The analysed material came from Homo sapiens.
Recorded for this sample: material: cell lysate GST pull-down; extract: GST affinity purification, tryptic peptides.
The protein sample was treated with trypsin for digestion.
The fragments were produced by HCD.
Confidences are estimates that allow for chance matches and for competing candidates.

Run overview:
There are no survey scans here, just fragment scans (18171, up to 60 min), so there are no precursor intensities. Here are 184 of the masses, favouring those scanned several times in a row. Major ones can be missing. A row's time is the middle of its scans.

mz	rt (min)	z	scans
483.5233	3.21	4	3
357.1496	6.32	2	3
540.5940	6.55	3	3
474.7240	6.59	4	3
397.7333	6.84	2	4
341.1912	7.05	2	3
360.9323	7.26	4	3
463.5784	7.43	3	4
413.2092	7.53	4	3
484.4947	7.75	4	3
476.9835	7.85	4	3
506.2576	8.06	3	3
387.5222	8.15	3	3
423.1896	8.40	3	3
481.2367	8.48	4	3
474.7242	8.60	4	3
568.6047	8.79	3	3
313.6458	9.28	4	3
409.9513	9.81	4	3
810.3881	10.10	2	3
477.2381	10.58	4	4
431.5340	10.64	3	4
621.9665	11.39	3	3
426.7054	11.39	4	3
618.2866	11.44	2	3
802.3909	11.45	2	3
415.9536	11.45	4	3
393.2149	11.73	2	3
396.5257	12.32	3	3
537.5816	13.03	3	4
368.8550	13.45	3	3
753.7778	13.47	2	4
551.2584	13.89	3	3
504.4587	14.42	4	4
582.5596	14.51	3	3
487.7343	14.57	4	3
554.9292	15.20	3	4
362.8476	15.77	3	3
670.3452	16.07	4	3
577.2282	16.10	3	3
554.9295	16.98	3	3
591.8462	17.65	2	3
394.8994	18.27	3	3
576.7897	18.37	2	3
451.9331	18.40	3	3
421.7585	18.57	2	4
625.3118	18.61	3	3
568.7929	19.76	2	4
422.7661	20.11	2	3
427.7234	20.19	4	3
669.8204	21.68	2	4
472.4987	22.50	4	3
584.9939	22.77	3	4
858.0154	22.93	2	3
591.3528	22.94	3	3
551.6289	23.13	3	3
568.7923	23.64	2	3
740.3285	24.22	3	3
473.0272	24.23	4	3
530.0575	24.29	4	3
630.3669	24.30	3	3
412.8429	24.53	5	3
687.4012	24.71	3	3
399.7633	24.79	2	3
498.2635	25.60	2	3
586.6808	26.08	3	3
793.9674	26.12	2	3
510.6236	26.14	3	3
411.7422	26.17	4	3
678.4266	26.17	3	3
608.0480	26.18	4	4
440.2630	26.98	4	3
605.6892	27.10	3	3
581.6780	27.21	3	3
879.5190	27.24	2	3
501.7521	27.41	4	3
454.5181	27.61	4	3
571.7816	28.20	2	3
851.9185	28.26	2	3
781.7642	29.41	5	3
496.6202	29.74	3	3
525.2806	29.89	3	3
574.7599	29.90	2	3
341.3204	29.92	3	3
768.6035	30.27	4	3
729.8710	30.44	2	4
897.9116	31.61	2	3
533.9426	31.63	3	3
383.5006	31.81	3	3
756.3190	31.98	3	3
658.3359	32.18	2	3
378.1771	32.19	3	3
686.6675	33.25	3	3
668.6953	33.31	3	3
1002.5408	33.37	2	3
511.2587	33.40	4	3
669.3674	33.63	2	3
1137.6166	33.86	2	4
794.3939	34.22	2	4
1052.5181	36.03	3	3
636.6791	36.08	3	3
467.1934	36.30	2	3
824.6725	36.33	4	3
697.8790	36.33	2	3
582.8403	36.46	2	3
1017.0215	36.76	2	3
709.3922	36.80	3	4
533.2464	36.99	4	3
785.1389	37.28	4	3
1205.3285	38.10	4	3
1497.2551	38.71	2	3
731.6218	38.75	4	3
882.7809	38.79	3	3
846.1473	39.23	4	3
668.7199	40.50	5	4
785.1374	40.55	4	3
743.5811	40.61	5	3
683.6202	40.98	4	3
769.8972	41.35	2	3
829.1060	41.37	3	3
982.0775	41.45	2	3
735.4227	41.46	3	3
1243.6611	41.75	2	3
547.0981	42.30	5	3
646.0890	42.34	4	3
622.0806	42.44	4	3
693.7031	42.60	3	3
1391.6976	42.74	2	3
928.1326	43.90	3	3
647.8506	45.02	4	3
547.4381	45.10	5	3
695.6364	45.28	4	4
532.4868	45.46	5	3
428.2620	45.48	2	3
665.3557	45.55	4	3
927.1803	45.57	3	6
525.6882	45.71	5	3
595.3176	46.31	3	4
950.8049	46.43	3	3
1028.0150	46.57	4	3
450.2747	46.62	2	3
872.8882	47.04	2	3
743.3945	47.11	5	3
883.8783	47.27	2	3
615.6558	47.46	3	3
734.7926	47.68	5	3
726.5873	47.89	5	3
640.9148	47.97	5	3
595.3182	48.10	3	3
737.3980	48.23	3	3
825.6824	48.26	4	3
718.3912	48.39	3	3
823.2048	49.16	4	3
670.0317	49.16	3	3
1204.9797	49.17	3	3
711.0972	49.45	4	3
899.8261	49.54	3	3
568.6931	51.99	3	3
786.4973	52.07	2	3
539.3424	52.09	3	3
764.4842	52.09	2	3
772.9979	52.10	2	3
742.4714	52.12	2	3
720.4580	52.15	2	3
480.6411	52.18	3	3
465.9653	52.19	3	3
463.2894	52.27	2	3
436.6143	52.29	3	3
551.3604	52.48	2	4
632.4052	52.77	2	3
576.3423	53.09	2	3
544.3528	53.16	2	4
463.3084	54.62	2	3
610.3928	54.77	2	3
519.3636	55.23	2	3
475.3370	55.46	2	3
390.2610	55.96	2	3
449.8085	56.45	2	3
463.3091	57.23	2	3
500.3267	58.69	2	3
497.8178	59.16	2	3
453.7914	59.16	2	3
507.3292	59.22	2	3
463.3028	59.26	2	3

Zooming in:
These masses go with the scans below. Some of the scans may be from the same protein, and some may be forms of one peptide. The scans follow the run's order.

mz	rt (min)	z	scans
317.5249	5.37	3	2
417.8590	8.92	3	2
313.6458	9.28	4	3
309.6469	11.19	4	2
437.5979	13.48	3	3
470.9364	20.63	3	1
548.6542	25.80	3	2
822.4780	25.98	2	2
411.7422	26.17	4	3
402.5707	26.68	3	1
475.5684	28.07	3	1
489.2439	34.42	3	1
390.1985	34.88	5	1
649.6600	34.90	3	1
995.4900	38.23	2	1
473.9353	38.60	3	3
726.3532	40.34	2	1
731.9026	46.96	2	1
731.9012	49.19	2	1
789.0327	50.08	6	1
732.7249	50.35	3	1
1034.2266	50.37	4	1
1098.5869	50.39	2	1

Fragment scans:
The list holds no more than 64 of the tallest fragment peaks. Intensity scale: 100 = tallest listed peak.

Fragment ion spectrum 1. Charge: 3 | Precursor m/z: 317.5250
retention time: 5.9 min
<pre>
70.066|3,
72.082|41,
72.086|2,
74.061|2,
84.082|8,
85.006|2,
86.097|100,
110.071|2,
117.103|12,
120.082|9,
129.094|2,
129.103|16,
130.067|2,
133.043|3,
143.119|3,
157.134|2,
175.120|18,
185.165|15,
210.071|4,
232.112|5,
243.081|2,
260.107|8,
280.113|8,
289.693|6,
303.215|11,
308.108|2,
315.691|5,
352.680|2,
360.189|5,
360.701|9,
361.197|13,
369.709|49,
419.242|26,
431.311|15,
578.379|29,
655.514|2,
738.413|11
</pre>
Fragment annotation: 72.082 = immonium V | 84.082 = immonium K-NH3 | 86.097 = immonium L/I | 120.082 = immonium F | 133.043 = immonium C(cam) | 175.120 = y1+ | 185.165 = a2+ | 232.112 = internal VC[Carbamidomethyl]-CO | 260.107 = internal VC[Carbamidomethyl] | 280.113 = internal C[Carbamidomethyl]F-CO | 289.693 = y4++ | 303.215 = y2+ | 308.108 = internal C[Carbamidomethyl]F | 361.197 = y5-NH3++ | 369.709 = y5++ | 419.242 = y6++ | 431.311 = y3+ | 578.379 = y4+ | 738.413 = y5+
Proposed peptide: LVC[Carbamidomethyl]FKKR, probability 99%
Source protein: Glutathione S-transferase class-mu 26 kDa isozyme (P08515, Schistosoma japonicum)

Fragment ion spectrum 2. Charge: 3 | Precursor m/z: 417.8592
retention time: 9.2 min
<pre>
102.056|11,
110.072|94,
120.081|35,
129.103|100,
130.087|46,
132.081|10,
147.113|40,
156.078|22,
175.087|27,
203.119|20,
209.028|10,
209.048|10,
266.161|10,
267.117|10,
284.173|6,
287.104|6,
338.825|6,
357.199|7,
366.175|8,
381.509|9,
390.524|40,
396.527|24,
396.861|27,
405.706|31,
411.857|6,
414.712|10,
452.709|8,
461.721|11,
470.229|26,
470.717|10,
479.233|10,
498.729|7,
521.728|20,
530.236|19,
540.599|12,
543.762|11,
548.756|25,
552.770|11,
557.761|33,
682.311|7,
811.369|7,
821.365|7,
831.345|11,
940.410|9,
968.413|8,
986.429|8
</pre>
Fragment annotation: 102.056 = immonium E | 110.072 = immonium H | 120.081 = immonium F | 129.103 = y1-H2O+ | 130.087 = y1-NH3+ | 147.113 = y1+ | 266.161 = y2-H2O+ | 267.117 = a2+ | 284.173 = y2+ | 357.199 = y5++ | 396.527 = prec-CH4SO+++ | 396.861 = prec-CH4SO+++ 13C | 405.706 = y6-H2O++ | 411.857 = prec-H2O+++ | 414.712 = y6++ | 470.229 = y7-H2O++ | 470.717 = y7-NH3++ | 479.233 = y7++ | 543.762 = y8-H2O++ | 552.770 = y8++
Proposed peptide: M[Oxidation]FEDRLC[Carbamidomethyl]HK, probability 99%
Source protein: Glutathione S-transferase class-mu 26 kDa isozyme (P08515, Schistosoma japonicum)

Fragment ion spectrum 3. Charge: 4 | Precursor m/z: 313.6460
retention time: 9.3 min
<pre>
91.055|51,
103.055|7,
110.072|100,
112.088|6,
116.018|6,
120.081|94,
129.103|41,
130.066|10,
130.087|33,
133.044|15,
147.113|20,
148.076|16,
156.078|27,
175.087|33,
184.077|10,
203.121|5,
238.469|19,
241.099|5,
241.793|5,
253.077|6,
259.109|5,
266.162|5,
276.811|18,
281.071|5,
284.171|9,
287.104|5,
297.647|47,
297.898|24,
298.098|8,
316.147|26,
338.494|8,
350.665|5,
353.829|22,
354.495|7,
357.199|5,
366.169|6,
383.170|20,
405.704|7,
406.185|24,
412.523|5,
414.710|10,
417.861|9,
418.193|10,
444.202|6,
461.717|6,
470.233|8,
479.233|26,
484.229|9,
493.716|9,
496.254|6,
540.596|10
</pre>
The same neutral mass as scan 2, at another charge and at about the same time. The peaks in common include scan 2's y1+, y2+, y5++, y6++ and y7++.
Fragment annotation: 110.072 = immonium H | 112.088 = immonium R-NH3 | 120.081 = immonium F | 129.103 = y1-H2O+ | 130.087 = y1-NH3+ | 133.044 = immonium C(cam) | 147.113 = y1+ | 238.469 = y5+++ | 266.162 = y2-H2O+ | 276.811 = y6+++ | 284.171 = y2+ | 297.647 = prec-CH4SO++++ | 297.898 = prec-CH4SO++++ 13C | 298.098 = internal C[Carbamidomethyl]H | 357.199 = y5++ | 405.704 = y6-H2O++ | 414.710 = y6++ | 417.861 = prec+++ | 418.193 = prec+++ 13C | 444.202 = y3+ | 470.233 = y7-H2O++ | 479.233 = y7++
Proposed peptide: M[Oxidation]FEDRLC[Carbamidomethyl]HK, probability 99%
Source protein: Glutathione S-transferase class-mu 26 kDa isozyme (P08515, Schistosoma japonicum)

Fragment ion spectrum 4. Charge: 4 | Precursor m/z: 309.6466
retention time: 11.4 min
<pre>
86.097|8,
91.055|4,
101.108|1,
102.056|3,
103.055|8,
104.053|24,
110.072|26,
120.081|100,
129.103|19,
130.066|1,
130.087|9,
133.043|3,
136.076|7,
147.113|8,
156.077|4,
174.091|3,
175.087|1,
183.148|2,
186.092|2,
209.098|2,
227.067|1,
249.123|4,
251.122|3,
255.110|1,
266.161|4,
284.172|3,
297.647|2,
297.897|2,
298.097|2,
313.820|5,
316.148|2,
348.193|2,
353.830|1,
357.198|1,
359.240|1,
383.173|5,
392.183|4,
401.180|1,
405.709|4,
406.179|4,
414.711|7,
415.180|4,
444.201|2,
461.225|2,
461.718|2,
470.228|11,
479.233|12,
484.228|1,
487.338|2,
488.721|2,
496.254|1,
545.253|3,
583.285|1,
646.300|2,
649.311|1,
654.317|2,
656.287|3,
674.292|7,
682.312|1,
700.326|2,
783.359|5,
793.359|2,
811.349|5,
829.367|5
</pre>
Relative to scan 3, this peptide measures about 16.00 Da lighter. The peaks in common include scan 3's y1+, y2+, y3+, y5++, y6++ and y7++.
Fragment annotation: 86.097 = immonium L/I | 101.108 = immonium K | 102.056 = immonium E | 104.053 = immonium M | 110.072 = immonium H | 120.081 = immonium F | 129.103 = y1-H2O+ | 130.087 = y1-NH3+ | 133.043 = immonium C(cam) | 147.113 = y1+ | 251.122 = a2+ | 266.161 = y2-H2O+ | 284.172 = y2+ | 298.097 = internal C[Carbamidomethyl]H | 357.198 = y5++ | 401.180 = internal EDR | 405.709 = y6-H2O++ | 414.711 = y6++ | 444.201 = y3+ | 470.228 = y7-H2O++ | 479.233 = y7++ | 545.253 = internal DRLC[Carbamidomethyl]
Proposed peptide: MFEDRLC[Carbamidomethyl]HK, probability 99%
Source protein: Glutathione S-transferase class-mu 26 kDa isozyme (P08515, Schistosoma japonicum)

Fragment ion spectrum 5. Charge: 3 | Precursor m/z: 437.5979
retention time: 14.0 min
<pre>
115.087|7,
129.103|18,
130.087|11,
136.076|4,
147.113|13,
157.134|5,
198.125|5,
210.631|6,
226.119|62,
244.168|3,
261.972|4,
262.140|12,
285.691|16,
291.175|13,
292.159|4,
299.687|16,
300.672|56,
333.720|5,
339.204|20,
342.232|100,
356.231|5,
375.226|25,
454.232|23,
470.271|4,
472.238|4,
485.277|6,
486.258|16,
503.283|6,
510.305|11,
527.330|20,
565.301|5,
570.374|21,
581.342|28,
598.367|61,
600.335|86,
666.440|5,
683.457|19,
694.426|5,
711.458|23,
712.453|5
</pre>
Fragment annotation: 129.103 = y1-H2O+ | 130.087 = y1-NH3+ | 147.113 = y1+ | 198.125 = internal PQ-CO | 226.119 = internal PQ | 262.140 = y2+ | 291.175 = b5-NH3++ | 292.159 = y5-NH3++ | 299.687 = b5++ | 300.672 = y5++ | 339.204 = internal IPQ | 356.231 = b6++ | 375.226 = y3+ | 454.232 = internal PQID | 470.271 = internal RIEA | 485.277 = y4-H2O+ | 486.258 = y4-NH3+ | 503.283 = y4+ | 510.305 = b4-NH3+ | 527.330 = b4+ | 570.374 = a5+ | 581.342 = b5-NH3+ | 598.367 = b5+ | 600.335 = y5+ | 683.457 = a6+ | 694.426 = b6-NH3+ | 711.458 = b6+
Proposed peptide: KRIEAIPQIDK, probability 99%
Source protein: Glutathione S-transferase class-mu 26 kDa isozyme (P08515, Schistosoma japonicum)

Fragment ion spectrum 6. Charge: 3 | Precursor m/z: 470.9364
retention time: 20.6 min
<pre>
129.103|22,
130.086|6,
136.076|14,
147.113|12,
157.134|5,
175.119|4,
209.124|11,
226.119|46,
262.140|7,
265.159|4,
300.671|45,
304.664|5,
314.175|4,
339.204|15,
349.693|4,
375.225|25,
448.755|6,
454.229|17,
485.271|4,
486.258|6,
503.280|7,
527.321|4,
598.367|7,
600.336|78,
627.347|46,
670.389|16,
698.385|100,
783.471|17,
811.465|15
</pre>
Against scan 5, the neutral mass is about 100.02 Da heavier. Recurring here: scan 5's y1+, y2+, y3+, y4+, y5+ and y5++. Shifted by that mass, divided by the ion's charge: that scan's b4+ to 627.347, b5+ to 698.385, b5++ to 349.693, b6+ to 811.465.
Fragment annotation: 129.103 = y1-H2O+ | 130.086 = y1-NH3+ | 147.113 = y1+ | 226.119 = internal PQ | 262.140 = y2+ | 300.671 = y5++ | 314.175 = b4++ | 339.204 = internal IPQ | 349.693 = b5++ | 375.225 = y3+ | 454.229 = internal PQID | 485.271 = y4-H2O+ | 486.258 = y4-NH3+ | 503.280 = y4+ | 600.336 = y5+ | 627.347 = b4+ | 670.389 = a5+ | 698.385 = b5+ | 783.471 = a6+ | 811.465 = b6+
Proposed peptide: K[Succinyl]RIEAIPQIDK, probability 85%
Source protein: Glutathione S-transferase class-mu 26 kDa isozyme (P08515, Schistosoma japonicum)

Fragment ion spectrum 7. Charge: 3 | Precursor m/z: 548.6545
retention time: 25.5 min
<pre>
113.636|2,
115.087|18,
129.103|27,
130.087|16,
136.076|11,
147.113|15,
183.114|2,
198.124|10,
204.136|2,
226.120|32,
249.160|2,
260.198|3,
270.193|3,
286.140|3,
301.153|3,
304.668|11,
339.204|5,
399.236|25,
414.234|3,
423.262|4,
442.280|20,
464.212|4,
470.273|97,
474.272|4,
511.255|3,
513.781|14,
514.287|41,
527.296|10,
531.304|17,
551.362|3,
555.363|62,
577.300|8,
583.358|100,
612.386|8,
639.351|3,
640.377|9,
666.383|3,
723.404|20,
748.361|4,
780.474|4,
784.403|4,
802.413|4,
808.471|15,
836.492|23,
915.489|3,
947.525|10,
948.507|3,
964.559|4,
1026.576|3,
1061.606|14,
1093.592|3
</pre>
Fragment annotation: 129.103 = y1-H2O+ | 130.087 = y1-NH3+ | 136.076 = immonium Y | 147.113 = y1+ | 198.124 = internal PQ-CO | 226.120 = internal PQ | 260.198 = y2+ | 270.193 = b2+ | 286.140 = internal ID[Carbamidomethyl] | 301.153 = internal D[Carbamidomethyl]K | 339.204 = internal IPQ | 399.236 = b3+ | 414.234 = internal ID[Carbamidomethyl]K | 423.262 = y3+ | 442.280 = a4+ | 464.212 = internal D[Carbamidomethyl]KY | 470.273 = b4+ | 511.255 = internal PQID[Carbamidomethyl] | 531.304 = y8++ | 551.362 = y4+ | 555.363 = a5+ | 577.300 = internal ID[Carbamidomethyl]KY | 583.358 = b5+ | 639.351 = internal PQID[Carbamidomethyl]K | 723.404 = y5+ | 780.474 = a7+ | 802.413 = internal PQID[Carbamidomethyl]KY | 808.471 = b7+ | 836.492 = y6+ | 947.525 = y7-NH3+ | 964.559 = y7+ | 1061.606 = y8+ | 1093.592 = b9+
Proposed peptide: RIEAIPQID[Carbamidomethyl]KYLK, probability 70%; RIEAIPQIDK[Carbamidomethyl]YLK, probability 5%
Too few site-determining ions to place the modification firmly.
Source protein: Glutathione S-transferase class-mu 26 kDa isozyme (P08515, Schistosoma japonicum), if the peptide is right

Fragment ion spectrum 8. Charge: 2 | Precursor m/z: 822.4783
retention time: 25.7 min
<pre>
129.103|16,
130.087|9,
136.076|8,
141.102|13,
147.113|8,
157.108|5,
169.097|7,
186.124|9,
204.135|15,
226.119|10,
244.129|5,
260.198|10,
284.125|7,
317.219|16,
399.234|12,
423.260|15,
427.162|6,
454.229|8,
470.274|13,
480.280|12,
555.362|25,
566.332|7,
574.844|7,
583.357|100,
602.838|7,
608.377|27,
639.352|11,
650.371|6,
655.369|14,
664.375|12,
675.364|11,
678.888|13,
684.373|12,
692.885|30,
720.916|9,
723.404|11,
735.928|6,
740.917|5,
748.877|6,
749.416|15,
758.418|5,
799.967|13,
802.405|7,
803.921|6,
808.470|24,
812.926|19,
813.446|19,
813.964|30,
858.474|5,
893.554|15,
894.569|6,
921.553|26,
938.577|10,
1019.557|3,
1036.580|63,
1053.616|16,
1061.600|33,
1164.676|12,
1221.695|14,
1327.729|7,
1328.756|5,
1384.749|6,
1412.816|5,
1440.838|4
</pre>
Fragment annotation: no assignments
Proposed peptide: unknown

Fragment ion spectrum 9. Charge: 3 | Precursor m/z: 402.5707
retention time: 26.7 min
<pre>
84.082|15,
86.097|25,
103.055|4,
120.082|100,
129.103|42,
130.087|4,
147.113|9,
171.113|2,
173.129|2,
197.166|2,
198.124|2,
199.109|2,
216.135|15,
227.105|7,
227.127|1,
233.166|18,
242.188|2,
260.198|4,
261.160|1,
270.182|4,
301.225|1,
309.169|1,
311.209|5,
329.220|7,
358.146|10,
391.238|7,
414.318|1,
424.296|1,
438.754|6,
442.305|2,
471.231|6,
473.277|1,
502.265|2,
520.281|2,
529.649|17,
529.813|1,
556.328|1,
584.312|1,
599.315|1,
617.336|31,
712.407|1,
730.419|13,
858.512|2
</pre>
Fragment annotation: 84.082 = immonium K-NH3 | 86.097 = immonium L/I | 120.082 = immonium F | 129.103 = y1-H2O+ | 130.087 = y1-NH3+ | 147.113 = y1+ | 198.124 = internal SK-H2O | 199.109 = internal PE-CO | 216.135 = internal SK | 227.105 = internal PE | 233.166 = a2+ | 242.188 = y2-H2O+ | 260.198 = y2+ | 261.160 = b2+ | 309.169 = y5++ | 311.209 = internal LSK-H2O | 329.220 = internal LSK | 358.146 = internal PEM | 391.238 = y3+ | 442.305 = internal LSKL | 471.231 = internal LPEM | 473.277 = y8++ | 520.281 = y4+ | 529.813 = y9++ | 617.336 = y5+ | 712.407 = y6-H2O+ | 730.419 = y6+ | 858.512 = y7+
Proposed peptide: FLSKLPEMLK, probability 99%
Source protein: Glutathione S-transferase class-mu 26 kDa isozyme (P08515, Schistosoma japonicum)

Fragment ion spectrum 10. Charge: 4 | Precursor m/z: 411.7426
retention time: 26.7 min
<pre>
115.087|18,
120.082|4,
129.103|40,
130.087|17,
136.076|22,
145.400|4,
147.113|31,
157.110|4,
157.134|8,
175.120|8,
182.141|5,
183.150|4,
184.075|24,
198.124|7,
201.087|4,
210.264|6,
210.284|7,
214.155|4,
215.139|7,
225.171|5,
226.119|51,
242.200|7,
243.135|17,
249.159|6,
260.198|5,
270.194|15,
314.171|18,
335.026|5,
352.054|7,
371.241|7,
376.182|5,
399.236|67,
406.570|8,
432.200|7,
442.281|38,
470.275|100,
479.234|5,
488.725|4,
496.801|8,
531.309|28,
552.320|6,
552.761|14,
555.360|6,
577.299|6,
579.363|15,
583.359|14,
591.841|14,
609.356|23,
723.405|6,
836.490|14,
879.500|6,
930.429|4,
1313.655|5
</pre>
Fragment annotation: 129.103 = y1-H2O+ | 130.087 = y1-NH3+ | 136.076 = immonium Y | 147.113 = y1+ | 198.124 = internal PQ-CO | 201.087 = internal EA | 215.139 = internal IE-CO | 226.119 = internal PQ | 242.200 = a2+ | 243.135 = internal IE | 260.198 = y2+ | 270.194 = b2+ | 314.171 = internal IEA | 371.241 = a3+ | 399.236 = b3+ | 442.281 = a4+ | 470.275 = b4+ | 531.309 = y8++ | 555.360 = a5+ | 577.299 = internal IDK[Carbamidomethyl]Y | 583.359 = b5+ | 723.405 = y5+ | 836.490 = y6+
Proposed peptide: RIEAIPQIDK[Carbamidomethyl]YLK, probability 50%; RIEAIPQID[Carbamidomethyl]KYLK, probability 25%
Too few site-determining ions to place the modification firmly.
Source protein: Glutathione S-transferase class-mu 26 kDa isozyme (P08515, Schistosoma japonicum), if the peptide is right

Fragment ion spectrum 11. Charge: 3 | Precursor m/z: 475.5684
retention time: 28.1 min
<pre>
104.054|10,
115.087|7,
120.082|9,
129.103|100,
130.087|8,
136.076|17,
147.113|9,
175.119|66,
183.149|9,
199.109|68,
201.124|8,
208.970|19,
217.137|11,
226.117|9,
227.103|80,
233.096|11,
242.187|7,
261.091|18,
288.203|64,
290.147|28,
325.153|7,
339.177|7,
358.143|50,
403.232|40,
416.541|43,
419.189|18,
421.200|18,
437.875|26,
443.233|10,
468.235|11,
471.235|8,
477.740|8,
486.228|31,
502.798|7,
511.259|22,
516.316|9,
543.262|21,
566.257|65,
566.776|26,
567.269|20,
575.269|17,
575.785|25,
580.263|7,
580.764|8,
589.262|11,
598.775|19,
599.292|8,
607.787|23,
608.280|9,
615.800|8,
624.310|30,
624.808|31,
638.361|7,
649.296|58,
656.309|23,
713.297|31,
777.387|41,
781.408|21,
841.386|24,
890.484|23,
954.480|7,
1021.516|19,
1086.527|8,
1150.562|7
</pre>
Fragment annotation: 104.054 = immonium M | 120.082 = immonium F | 175.119 = y1+ | 183.149 = a2+ | 290.147 = y2+ | 358.143 = internal PEM | 419.189 = y3+ | 421.200 = y6++ | 437.875 = y10+++ | 443.233 = a4+ | 471.235 = b4+ | 477.740 = y7++ | 511.259 = y8-CH4SO++ | 543.262 = y8++ | 566.257 = y4+ | 575.785 = y9-CH4SO++ | 598.775 = y9-H2O++ | 607.787 = y9++ | 624.310 = y10-CH4SO++ | 624.808 = y10-CH4SO++ 13C | 649.296 = y5-CH4SO+ | 656.309 = y10++ | 713.297 = y5+ | 777.387 = y6-CH4SO+ | 841.386 = y6+ | 954.480 = y7+ | 1021.516 = y8-CH4SO+ | 1150.562 = y9-CH4SO+
Proposed peptide: LPEMLKM[Oxidation]FEDR, probability 99%
Source protein: Glutathione S-transferase class-mu 26 kDa isozyme (P08515, Schistosoma japonicum)

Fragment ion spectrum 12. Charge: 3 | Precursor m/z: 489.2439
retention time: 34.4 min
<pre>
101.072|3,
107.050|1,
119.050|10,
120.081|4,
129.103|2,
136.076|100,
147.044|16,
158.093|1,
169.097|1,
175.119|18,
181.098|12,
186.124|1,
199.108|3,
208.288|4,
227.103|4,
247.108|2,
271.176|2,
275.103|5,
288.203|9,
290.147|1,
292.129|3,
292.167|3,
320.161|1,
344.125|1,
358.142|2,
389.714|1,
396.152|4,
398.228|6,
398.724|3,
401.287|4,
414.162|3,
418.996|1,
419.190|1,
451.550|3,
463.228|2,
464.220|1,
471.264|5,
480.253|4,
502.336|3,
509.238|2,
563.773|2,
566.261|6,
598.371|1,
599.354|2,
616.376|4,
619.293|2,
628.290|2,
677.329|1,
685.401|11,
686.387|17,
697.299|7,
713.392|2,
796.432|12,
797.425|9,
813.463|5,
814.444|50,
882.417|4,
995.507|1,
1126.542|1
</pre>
Fragment annotation: 120.081 = immonium F | 158.093 = y1-NH3+ | 175.119 = y1+ | 290.147 = y2+ | 419.190 = y3+ | 451.550 = y10+++ | 563.773 = y8++ | 566.261 = y4+ | 619.293 = y9-H2O++ | 628.290 = y9++ | 697.299 = y5+ | 882.417 = y6+ | 995.507 = y7+ | 1126.542 = y8+
Proposed peptide: LPEMLK[Carbamidomethyl]MFEDR, probability 40%
Source protein: Glutathione S-transferase class-mu 26 kDa isozyme (P08515, Schistosoma japonicum), if the peptide is right

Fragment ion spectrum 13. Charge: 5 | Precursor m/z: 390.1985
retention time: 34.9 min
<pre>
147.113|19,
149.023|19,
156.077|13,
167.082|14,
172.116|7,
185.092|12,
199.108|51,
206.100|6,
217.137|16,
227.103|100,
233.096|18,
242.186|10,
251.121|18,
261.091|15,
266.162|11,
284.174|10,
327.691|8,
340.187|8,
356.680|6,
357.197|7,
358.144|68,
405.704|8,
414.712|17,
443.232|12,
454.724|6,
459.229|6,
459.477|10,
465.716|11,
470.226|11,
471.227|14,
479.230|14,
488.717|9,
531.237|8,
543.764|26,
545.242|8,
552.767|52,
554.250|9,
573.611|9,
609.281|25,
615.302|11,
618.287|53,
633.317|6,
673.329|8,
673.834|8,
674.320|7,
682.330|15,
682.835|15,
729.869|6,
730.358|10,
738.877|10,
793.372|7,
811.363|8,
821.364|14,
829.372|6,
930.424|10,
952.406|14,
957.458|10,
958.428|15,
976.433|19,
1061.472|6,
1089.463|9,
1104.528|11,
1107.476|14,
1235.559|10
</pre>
Relative to scan 4, the neutral mass is about 711.40 Da heavier. The peaks in common include that scan's y1+, y2+, y5++, y6++ and y7++.
Fragment annotation: 147.113 = y1+ | 266.162 = y2-H2O+ | 284.174 = y2+ | 340.187 = b3+ | 357.197 = y5++ | 358.144 = internal PEM | 405.704 = y6-H2O++ | 414.712 = y6++ | 443.232 = a4+ | 470.226 = y7-H2O++ | 471.227 = b4+ | 479.230 = y7++ | 543.764 = y8-H2O++ | 552.767 = y8++ | 609.281 = b10-NH3++ | 618.287 = y9++ | 673.329 = y10-H2O++ | 673.834 = y10-H2O++ 13C | 682.330 = y10++ | 682.835 = y10++ 13C | 729.869 = y11-H2O++ | 730.358 = y11-NH3++ | 738.877 = y11++ | 957.458 = y7+ | 1104.528 = y8+ | 1235.559 = y9+
Proposed peptide: LPEMLKMFEDRLC[Carbamidomethyl]HK, probability 99%
Source protein: Glutathione S-transferase class-mu 26 kDa isozyme (P08515, Schistosoma japonicum)

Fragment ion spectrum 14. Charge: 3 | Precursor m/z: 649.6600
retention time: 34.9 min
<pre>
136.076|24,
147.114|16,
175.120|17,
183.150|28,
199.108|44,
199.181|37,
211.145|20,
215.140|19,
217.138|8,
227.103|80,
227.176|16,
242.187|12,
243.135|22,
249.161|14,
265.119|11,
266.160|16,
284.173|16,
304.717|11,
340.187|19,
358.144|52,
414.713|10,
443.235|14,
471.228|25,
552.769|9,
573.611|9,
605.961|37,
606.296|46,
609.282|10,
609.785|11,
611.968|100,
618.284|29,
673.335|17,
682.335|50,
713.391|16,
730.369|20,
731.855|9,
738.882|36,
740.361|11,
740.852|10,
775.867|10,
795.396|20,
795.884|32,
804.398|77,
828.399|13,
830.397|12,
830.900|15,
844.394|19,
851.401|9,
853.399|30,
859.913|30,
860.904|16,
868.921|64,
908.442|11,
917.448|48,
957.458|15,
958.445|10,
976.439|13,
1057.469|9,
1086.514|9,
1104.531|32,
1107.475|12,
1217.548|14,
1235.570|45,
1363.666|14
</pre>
Same neutral mass as scan 13, at another charge and at about the same time. Shared peaks include scan 13's y6++, y7+, y8+, y8++, y9+, y9++, y10++ and y11++.
Fragment annotation: 147.114 = y1+ | 183.150 = a2+ | 199.108 = internal PE-CO | 211.145 = b2+ | 227.103 = internal PE | 242.187 = internal LK | 266.160 = y2-H2O+ | 284.173 = y2+ | 340.187 = b3+ | 358.144 = internal PEM | 414.713 = y6++ | 443.235 = a4+ | 471.228 = b4+ | 552.769 = y8++ | 609.282 = b10-NH3++ | 609.785 = b10-NH3++ 13C | 611.968 = y14+++ | 618.284 = y9++ | 673.335 = y10-H2O++ | 682.335 = y10++ | 713.391 = y5+ | 730.369 = y11-NH3++ | 738.882 = y11++ | 795.396 = y12-H2O++ | 795.884 = y12-NH3++ | 804.398 = y12++ | 859.913 = y13-H2O++ | 868.921 = y13++ | 908.442 = y14-H2O++ | 917.448 = y14++ | 957.458 = y7+ | 1086.514 = y8-H2O+ | 1104.531 = y8+ | 1235.570 = y9+ | 1363.666 = y10+
Proposed peptide: LPEMLKMFEDRLC[Carbamidomethyl]HK, probability 99%
Source protein: Glutathione S-transferase class-mu 26 kDa isozyme (P08515, Schistosoma japonicum)

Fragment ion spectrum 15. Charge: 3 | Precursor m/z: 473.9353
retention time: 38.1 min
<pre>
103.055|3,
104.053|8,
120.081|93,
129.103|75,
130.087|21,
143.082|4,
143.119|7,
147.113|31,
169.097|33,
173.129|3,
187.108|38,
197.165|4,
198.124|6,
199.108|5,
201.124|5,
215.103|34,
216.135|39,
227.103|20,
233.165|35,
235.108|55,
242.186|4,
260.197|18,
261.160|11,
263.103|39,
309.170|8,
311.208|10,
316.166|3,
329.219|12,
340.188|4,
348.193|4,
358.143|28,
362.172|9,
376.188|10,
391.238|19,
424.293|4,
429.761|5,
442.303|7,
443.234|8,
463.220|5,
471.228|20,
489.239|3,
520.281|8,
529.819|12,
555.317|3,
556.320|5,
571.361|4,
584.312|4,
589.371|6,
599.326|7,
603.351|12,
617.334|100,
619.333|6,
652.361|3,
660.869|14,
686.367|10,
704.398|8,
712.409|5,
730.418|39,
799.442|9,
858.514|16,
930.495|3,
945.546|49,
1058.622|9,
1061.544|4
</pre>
Compared with scan 9, the neutral mass is about 214.09 Da heavier. The peaks in common include that scan's y2+, y3+, y4+, y5+, y5++, y6+, y7+ and y9++.
Fragment annotation: 104.053 = immonium M | 120.081 = immonium F | 129.103 = y1-H2O+ | 130.087 = y1-NH3+ | 147.113 = y1+ | 173.129 = internal LS-CO | 187.108 = a2+ | 198.124 = internal SK-H2O | 199.108 = internal PE-CO | 201.124 = internal LS | 215.103 = b2+ | 216.135 = internal SK | 227.103 = internal PE | 233.165 = internal FL-CO | 235.108 = internal DF-CO | 242.186 = y2-H2O+ | 260.197 = y2+ | 261.160 = internal FL | 263.103 = internal DF | 309.170 = y5++ | 311.208 = internal LSK-H2O | 329.219 = internal LSK | 340.188 = internal LPE | 348.193 = internal FLS | 358.143 = internal PEM | 362.172 = b3+ | 376.188 = internal DFL | 391.238 = y3+ | 429.761 = y7++ | 442.303 = internal LSKL | 463.220 = internal DFLS | 471.228 = internal LPEM | 520.281 = y4+ | 529.819 = y9++ | 599.326 = y5-H2O+ | 603.351 = y10++ | 617.334 = y5+ | 660.869 = y11++ | 712.409 = y6-H2O+ | 730.418 = y6+ | 858.514 = y7+ | 945.546 = y8+ | 1058.622 = y9+
Proposed peptide: VDFLSKLPEMLK, probability 99%
Source protein: Glutathione S-transferase class-mu 26 kDa isozyme (P08515, Schistosoma japonicum)

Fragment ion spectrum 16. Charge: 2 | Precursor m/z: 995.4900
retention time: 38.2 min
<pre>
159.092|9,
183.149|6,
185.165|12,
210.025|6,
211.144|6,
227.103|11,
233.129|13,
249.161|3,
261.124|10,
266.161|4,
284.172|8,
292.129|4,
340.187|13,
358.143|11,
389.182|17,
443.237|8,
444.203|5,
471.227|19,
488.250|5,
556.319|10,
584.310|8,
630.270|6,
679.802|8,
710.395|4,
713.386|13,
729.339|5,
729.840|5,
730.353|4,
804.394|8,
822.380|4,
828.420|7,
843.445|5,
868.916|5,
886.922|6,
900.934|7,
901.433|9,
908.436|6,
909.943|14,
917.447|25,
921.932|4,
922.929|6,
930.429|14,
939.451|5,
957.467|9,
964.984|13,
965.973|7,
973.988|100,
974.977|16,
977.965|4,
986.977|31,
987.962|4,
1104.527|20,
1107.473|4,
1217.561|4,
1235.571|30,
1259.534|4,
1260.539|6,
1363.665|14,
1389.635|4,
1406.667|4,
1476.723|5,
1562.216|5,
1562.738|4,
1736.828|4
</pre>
Relative to scan 14, this peptide measures about 43.01 Da heavier. Recurring here: scan 14's y5+, y7+, y8+, y9+, y10+, y12++, y13++ and y14++.
Fragment annotation: 266.161 = y2-H2O+ | 284.172 = y2+ | 358.143 = internal PEM | 444.203 = y3+ | 471.227 = internal PEML | 713.386 = y5+ | 730.353 = y11-NH3++ | 804.394 = y12++ | 828.420 = y6+ | 868.916 = y13++ | 908.436 = y14-H2O++ | 917.447 = y14++ | 939.451 = y7-H2O+ | 957.467 = y7+ | 986.977 = prec-NH3++ | 1104.527 = y8+ | 1217.561 = y9-H2O+ | 1235.571 = y9+ | 1363.665 = y10+ | 1476.723 = y11+ | 1736.828 = y13+
Proposed peptide: [Carbamyl]-LPEMLKMFEDRLC[Carbamidomethyl]HK, probability 65%; LPEMLK[Carbamyl]MFEDRLC[Carbamidomethyl]HK, probability 25%
Too few site-determining ions to place the modification firmly.
Source protein: Glutathione S-transferase class-mu 26 kDa isozyme (P08515, Schistosoma japonicum)

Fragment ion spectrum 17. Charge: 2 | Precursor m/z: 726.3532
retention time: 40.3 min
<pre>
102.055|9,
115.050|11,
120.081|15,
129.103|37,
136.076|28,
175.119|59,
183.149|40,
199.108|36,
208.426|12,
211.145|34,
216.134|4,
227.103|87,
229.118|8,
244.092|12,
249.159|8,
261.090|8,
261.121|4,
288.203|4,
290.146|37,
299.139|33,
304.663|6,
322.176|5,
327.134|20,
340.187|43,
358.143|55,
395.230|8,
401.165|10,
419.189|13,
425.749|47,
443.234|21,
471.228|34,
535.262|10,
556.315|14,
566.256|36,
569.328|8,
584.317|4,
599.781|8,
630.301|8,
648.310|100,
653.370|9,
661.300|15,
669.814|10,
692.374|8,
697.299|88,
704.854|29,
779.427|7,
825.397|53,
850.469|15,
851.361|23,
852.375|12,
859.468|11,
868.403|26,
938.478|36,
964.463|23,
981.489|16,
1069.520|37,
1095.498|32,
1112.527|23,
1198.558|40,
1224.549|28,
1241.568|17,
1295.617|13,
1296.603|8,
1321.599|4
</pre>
Against scan 11, the neutral mass is about 27.01 Da heavier. Shared peaks include scan 11's b4+, y1+, y2+, y3+ and y4+. Moved by the same mass, divided by the ion's charge: that scan's y6+ to 868.403, y7+ to 981.489, y10++ to 669.814.
Fragment annotation: 102.055 = immonium E | 120.081 = immonium F | 175.119 = y1+ | 183.149 = a2+ | 199.108 = internal PE-CO | 211.145 = b2+ | 227.103 = internal PE | 261.090 = internal EM | 290.146 = y2+ | 322.176 = b3-H2O+ | 340.187 = b3+ | 358.143 = internal PEM | 419.189 = y3+ | 443.234 = a4+ | 471.228 = b4+ | 556.315 = a5+ | 566.256 = y4+ | 584.317 = b5+ | 630.301 = b10-H2O++ | 661.300 = y10-NH3++ | 669.814 = y10++ | 697.299 = y5+ | 868.403 = y6+ | 964.463 = y7-NH3+ | 981.489 = y7+ | 1095.498 = y8-NH3+ | 1112.527 = y8+ | 1224.549 = y9-NH3+ | 1241.568 = y9+ | 1321.599 = y10-NH3+
Proposed peptide: LPEMLK[Carbamyl]MFEDR, probability 90%
Source protein: Glutathione S-transferase class-mu 26 kDa isozyme (P08515, Schistosoma japonicum)

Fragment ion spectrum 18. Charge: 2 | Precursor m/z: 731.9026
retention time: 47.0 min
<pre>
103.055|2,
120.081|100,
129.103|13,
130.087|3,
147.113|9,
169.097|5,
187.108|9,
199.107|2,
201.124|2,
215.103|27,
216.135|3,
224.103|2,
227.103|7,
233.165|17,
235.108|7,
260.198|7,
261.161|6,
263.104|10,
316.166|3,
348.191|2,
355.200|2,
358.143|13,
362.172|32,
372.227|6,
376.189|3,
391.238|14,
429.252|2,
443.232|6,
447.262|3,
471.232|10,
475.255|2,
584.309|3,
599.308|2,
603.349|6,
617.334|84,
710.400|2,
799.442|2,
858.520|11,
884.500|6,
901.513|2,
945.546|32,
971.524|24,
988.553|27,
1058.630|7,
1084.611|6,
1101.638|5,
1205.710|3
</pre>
Compared with scan 15, this peptide measures about 43.01 Da heavier. Recurring here: that scan's b2+, b3+, y1+, y2+, y3+ and y5+. Shifted by that mass: scan 15's y7+ to 901.513, y8+ to 988.553, y9+ to 1101.638.
Fragment annotation: 120.081 = immonium F | 129.103 = y1-H2O+ | 130.087 = y1-NH3+ | 147.113 = y1+ | 187.108 = a2+ | 199.107 = internal PE-CO | 201.124 = internal LS | 215.103 = b2+ | 227.103 = internal PE | 233.165 = internal FL-CO | 235.108 = internal DF-CO | 260.198 = y2+ | 261.161 = internal FL | 263.104 = internal DF | 348.191 = internal FLS | 358.143 = internal PEM | 362.172 = b3+ | 372.227 = internal LSK[Carbamyl] | 376.189 = internal DFL | 391.238 = y3+ | 447.262 = a4+ | 471.232 = internal LPEM | 475.255 = b4+ | 617.334 = y5+ | 884.500 = y7-NH3+ | 901.513 = y7+ | 971.524 = y8-NH3+ | 988.553 = y8+ | 1084.611 = y9-NH3+ | 1101.638 = y9+
Proposed peptide: VDFLSK[Carbamyl]LPEMLK, probability 90%
Source protein: Glutathione S-transferase class-mu 26 kDa isozyme (P08515, Schistosoma japonicum)

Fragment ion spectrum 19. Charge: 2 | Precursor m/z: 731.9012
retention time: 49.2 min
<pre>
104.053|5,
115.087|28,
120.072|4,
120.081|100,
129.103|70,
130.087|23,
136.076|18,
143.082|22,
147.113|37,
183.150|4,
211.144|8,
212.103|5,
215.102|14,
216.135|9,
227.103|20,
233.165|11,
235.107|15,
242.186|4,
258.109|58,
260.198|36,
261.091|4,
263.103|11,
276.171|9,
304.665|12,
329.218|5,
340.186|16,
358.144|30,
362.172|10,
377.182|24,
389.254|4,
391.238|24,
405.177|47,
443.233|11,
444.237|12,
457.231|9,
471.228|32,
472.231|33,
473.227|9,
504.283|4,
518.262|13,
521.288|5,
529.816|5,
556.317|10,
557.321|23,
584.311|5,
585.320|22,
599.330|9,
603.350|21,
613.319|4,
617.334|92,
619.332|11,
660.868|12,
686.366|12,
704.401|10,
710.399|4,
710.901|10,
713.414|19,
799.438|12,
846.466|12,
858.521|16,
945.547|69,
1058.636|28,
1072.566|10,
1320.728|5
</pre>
Same precursor as scan 18, but 2 min later. A modification may sit on another residue here, which would move the fragments between the two sites. The peaks in common include that scan's y1+, y2+, y3+ and y5+.
Fragment annotation: 104.053 = immonium M | 115.087 = a1+ | 120.081 = immonium F | 129.103 = y1-H2O+ | 130.087 = y1-NH3+ | 143.082 = b1+ | 147.113 = y1+ | 183.150 = internal LP-CO | 211.144 = internal LP | 216.135 = internal SK | 227.103 = internal PE | 235.107 = internal DF-CO | 242.186 = y2-H2O+ | 258.109 = b2+ | 260.198 = y2+ | 261.091 = internal EM | 263.103 = internal DF | 329.218 = internal LSK | 340.186 = internal LPE | 358.144 = internal PEM | 377.182 = a3+ | 391.238 = y3+ | 405.177 = b3+ | 471.228 = internal LPEM | 518.262 = b4+ | 529.816 = y9++ | 599.330 = y5-H2O+ | 603.350 = y10++ | 617.334 = y5+ | 660.868 = y11++ | 846.466 = b7+ | 858.521 = y7+ | 945.547 = y8+ | 1058.636 = y9+ | 1072.566 = b9+ | 1320.728 = y11+
Proposed peptide: [Carbamyl]-VDFLSKLPEMLK, probability 90%
Source protein: Glutathione S-transferase class-mu 26 kDa isozyme (P08515, Schistosoma japonicum)

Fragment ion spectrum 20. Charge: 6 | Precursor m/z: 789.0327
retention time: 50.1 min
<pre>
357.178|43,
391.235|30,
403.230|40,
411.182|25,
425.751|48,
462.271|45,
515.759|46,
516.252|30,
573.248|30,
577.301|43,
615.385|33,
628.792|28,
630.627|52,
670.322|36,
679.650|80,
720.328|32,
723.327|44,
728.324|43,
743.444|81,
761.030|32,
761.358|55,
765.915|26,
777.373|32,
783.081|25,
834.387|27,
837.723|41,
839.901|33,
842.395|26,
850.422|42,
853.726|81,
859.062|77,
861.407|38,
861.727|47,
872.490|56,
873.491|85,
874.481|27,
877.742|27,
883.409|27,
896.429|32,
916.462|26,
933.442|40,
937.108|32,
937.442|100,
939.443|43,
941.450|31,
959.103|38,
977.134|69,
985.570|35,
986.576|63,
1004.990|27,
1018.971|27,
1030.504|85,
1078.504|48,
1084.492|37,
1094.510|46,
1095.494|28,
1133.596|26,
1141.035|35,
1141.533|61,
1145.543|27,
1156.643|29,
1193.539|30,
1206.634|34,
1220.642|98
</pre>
Fragment annotation: no assignments
Proposed peptide: unknown

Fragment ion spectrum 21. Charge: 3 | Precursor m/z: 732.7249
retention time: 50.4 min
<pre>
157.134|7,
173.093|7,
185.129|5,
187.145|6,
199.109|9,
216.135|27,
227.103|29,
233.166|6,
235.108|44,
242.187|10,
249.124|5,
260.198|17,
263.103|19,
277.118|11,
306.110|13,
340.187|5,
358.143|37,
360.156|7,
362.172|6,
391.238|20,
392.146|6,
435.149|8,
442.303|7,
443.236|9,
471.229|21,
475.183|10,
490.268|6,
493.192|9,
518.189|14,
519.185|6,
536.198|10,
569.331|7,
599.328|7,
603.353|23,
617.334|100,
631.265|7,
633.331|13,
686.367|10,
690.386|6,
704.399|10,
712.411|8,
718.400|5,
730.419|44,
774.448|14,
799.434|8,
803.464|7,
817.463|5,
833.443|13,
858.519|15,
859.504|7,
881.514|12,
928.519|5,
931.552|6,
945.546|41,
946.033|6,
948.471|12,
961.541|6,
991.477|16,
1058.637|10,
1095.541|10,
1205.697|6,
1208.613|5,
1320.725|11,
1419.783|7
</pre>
Compared with scan 18, this peptide measures about 733.36 Da heavier. Recurring here: that scan's y2+, y3+ and y5+.
Fragment annotation: 199.109 = internal PE-CO | 216.135 = internal SK | 227.103 = internal PE | 235.108 = internal DF-CO | 242.187 = y2-H2O+ | 249.124 = internal FE-CO | 260.198 = y2+ | 263.103 = internal DF | 277.118 = internal FE | 306.110 = b2+ | 340.187 = internal LPE | 358.143 = internal PEM | 362.172 = internal VDF | 391.238 = y3+ | 435.149 = b3+ | 442.303 = internal TLKV | 471.229 = internal LPEM | 490.268 = internal KVDF | 518.189 = b4-H2O+ | 536.198 = b4+ | 599.328 = y5-H2O+ | 603.353 = y10++ | 617.334 = y5+ | 712.411 = y6-H2O+ | 730.419 = y6+ | 774.448 = y13++ | 858.519 = y7+ | 881.514 = y15++ | 928.519 = y8-NH3+ | 945.546 = y8+ | 946.033 = y16++ | 991.477 = b8+ | 1058.637 = y9+ | 1205.697 = y10+ | 1320.725 = y11+ | 1419.783 = y12+
Proposed peptide: [Carbamyl]-DFETLKVDFLSKLPEMLK, probability 85%
Source protein: Glutathione S-transferase class-mu 26 kDa isozyme (P08515, Schistosoma japonicum)

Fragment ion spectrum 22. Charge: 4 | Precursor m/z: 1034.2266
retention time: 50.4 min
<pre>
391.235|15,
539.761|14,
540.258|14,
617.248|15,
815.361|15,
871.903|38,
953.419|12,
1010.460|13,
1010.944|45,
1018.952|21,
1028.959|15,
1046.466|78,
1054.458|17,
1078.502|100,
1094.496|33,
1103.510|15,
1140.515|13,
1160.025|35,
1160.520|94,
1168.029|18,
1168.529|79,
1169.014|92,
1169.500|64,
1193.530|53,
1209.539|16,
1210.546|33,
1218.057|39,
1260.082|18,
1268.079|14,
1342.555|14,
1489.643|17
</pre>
Fragment annotation: 391.235 = y3+ | 539.761 = y9++ | 540.258 = y9++ 13C | 617.248 = internal PMC[Carbamidomethyl]LD | 815.361 = b14++ | 871.903 = b15++ | 953.419 = b16++ | 1010.944 = b17++ | 1046.466 = b18++ | 1078.502 = y9+ | 1094.496 = b19-NH3++ | 1160.520 = b20++ | 1193.530 = y10+ | 1489.643 = y25-NH3++
Proposed peptide: TYLN[Deamidated]GDHVTHPDFMLYDALDVVLYM[Oxidation]DPMC[Carbamidomethyl]LDAFPK, probability 70%
Source protein: Glutathione S-transferase class-mu 26 kDa isozyme (P08515, Schistosoma japonicum), if the peptide is right

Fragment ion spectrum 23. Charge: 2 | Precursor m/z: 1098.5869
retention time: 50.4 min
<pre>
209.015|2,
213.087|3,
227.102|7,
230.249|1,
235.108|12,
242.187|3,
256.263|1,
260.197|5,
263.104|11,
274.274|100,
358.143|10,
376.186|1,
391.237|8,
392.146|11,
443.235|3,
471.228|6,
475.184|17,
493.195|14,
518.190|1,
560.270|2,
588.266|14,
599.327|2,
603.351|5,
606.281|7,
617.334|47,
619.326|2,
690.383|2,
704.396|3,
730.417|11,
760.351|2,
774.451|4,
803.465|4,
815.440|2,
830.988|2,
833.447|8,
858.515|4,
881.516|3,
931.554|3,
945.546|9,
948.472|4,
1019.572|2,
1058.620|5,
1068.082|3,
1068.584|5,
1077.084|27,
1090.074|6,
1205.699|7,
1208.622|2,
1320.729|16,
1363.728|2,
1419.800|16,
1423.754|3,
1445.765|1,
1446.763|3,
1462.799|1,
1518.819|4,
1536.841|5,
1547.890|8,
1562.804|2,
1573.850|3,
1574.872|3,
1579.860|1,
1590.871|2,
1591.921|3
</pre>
Fragment annotation: no assignments
Proposed peptide: no reliable match

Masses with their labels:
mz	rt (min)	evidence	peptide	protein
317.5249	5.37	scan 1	LVC[Carbamidomethyl]FKKR	Glutathione S-transferase class-mu 26 kDa isozyme (P08515)
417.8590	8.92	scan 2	M[Oxidation]FEDRLC[Carbamidomethyl]HK	Glutathione S-transferase class-mu 26 kDa isozyme (P08515)
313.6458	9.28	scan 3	M[Oxidation]FEDRLC[Carbamidomethyl]HK	Glutathione S-transferase class-mu 26 kDa isozyme (P08515)
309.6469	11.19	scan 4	MFEDRLC[Carbamidomethyl]HK	Glutathione S-transferase class-mu 26 kDa isozyme (P08515)
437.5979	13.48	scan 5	KRIEAIPQIDK	Glutathione S-transferase class-mu 26 kDa isozyme (P08515)
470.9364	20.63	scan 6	K[Succinyl]RIEAIPQIDK	Glutathione S-transferase class-mu 26 kDa isozyme (P08515)
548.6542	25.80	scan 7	RIEAIPQID[Carbamidomethyl]KYLK (uncertain)	Glutathione S-transferase class-mu 26 kDa isozyme (P08515), if the peptide is right
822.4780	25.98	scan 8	not assigned	-
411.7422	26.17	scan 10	RIEAIPQIDK[Carbamidomethyl]YLK (only a guess)	Glutathione S-transferase class-mu 26 kDa isozyme (P08515), if the peptide is right
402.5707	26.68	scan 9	FLSKLPEMLK	Glutathione S-transferase class-mu 26 kDa isozyme (P08515)
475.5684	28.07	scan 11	LPEMLKM[Oxidation]FEDR	Glutathione S-transferase class-mu 26 kDa isozyme (P08515)
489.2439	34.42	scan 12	LPEMLK[Carbamidomethyl]MFEDR (only a guess)	Glutathione S-transferase class-mu 26 kDa isozyme (P08515), if the peptide is right
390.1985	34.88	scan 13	LPEMLKMFEDRLC[Carbamidomethyl]HK	Glutathione S-transferase class-mu 26 kDa isozyme (P08515)
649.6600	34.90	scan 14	LPEMLKMFEDRLC[Carbamidomethyl]HK	Glutathione S-transferase class-mu 26 kDa isozyme (P08515)
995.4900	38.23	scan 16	[Carbamyl]-LPEMLKMFEDRLC[Carbamidomethyl]HK (site uncertain)	Glutathione S-transferase class-mu 26 kDa isozyme (P08515)
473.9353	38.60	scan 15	VDFLSKLPEMLK	Glutathione S-transferase class-mu 26 kDa isozyme (P08515)
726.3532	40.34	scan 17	LPEMLK[Carbamyl]MFEDR	Glutathione S-transferase class-mu 26 kDa isozyme (P08515)
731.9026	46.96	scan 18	VDFLSK[Carbamyl]LPEMLK	Glutathione S-transferase class-mu 26 kDa isozyme (P08515)
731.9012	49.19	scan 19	[Carbamyl]-VDFLSKLPEMLK	Glutathione S-transferase class-mu 26 kDa isozyme (P08515)
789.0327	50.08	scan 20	not assigned	-
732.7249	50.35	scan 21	[Carbamyl]-DFETLKVDFLSKLPEMLK	Glutathione S-transferase class-mu 26 kDa isozyme (P08515)
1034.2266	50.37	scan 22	TYLN[Deamidated]GDHVTHPDFMLYDALDVVLYM[Oxidation]DPMC[Carbamidomethyl]LDAFPK (uncertain)	Glutathione S-transferase class-mu 26 kDa isozyme (P08515), if the peptide is right
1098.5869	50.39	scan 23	not assigned	-

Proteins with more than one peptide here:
- Scans 1, 2, 3, 4, 5, 6, 9, 11, 13, 14, 15, 16, 17, 18, 19 and 21: 8 peptides of Glutathione S-transferase class-mu 26 kDa isozyme (P08515, Schistosoma japonicum). These scans cover residues 114-140 and 176-191 of its 218 residues. Scans 7, 10, 12 and 22 may belong here too.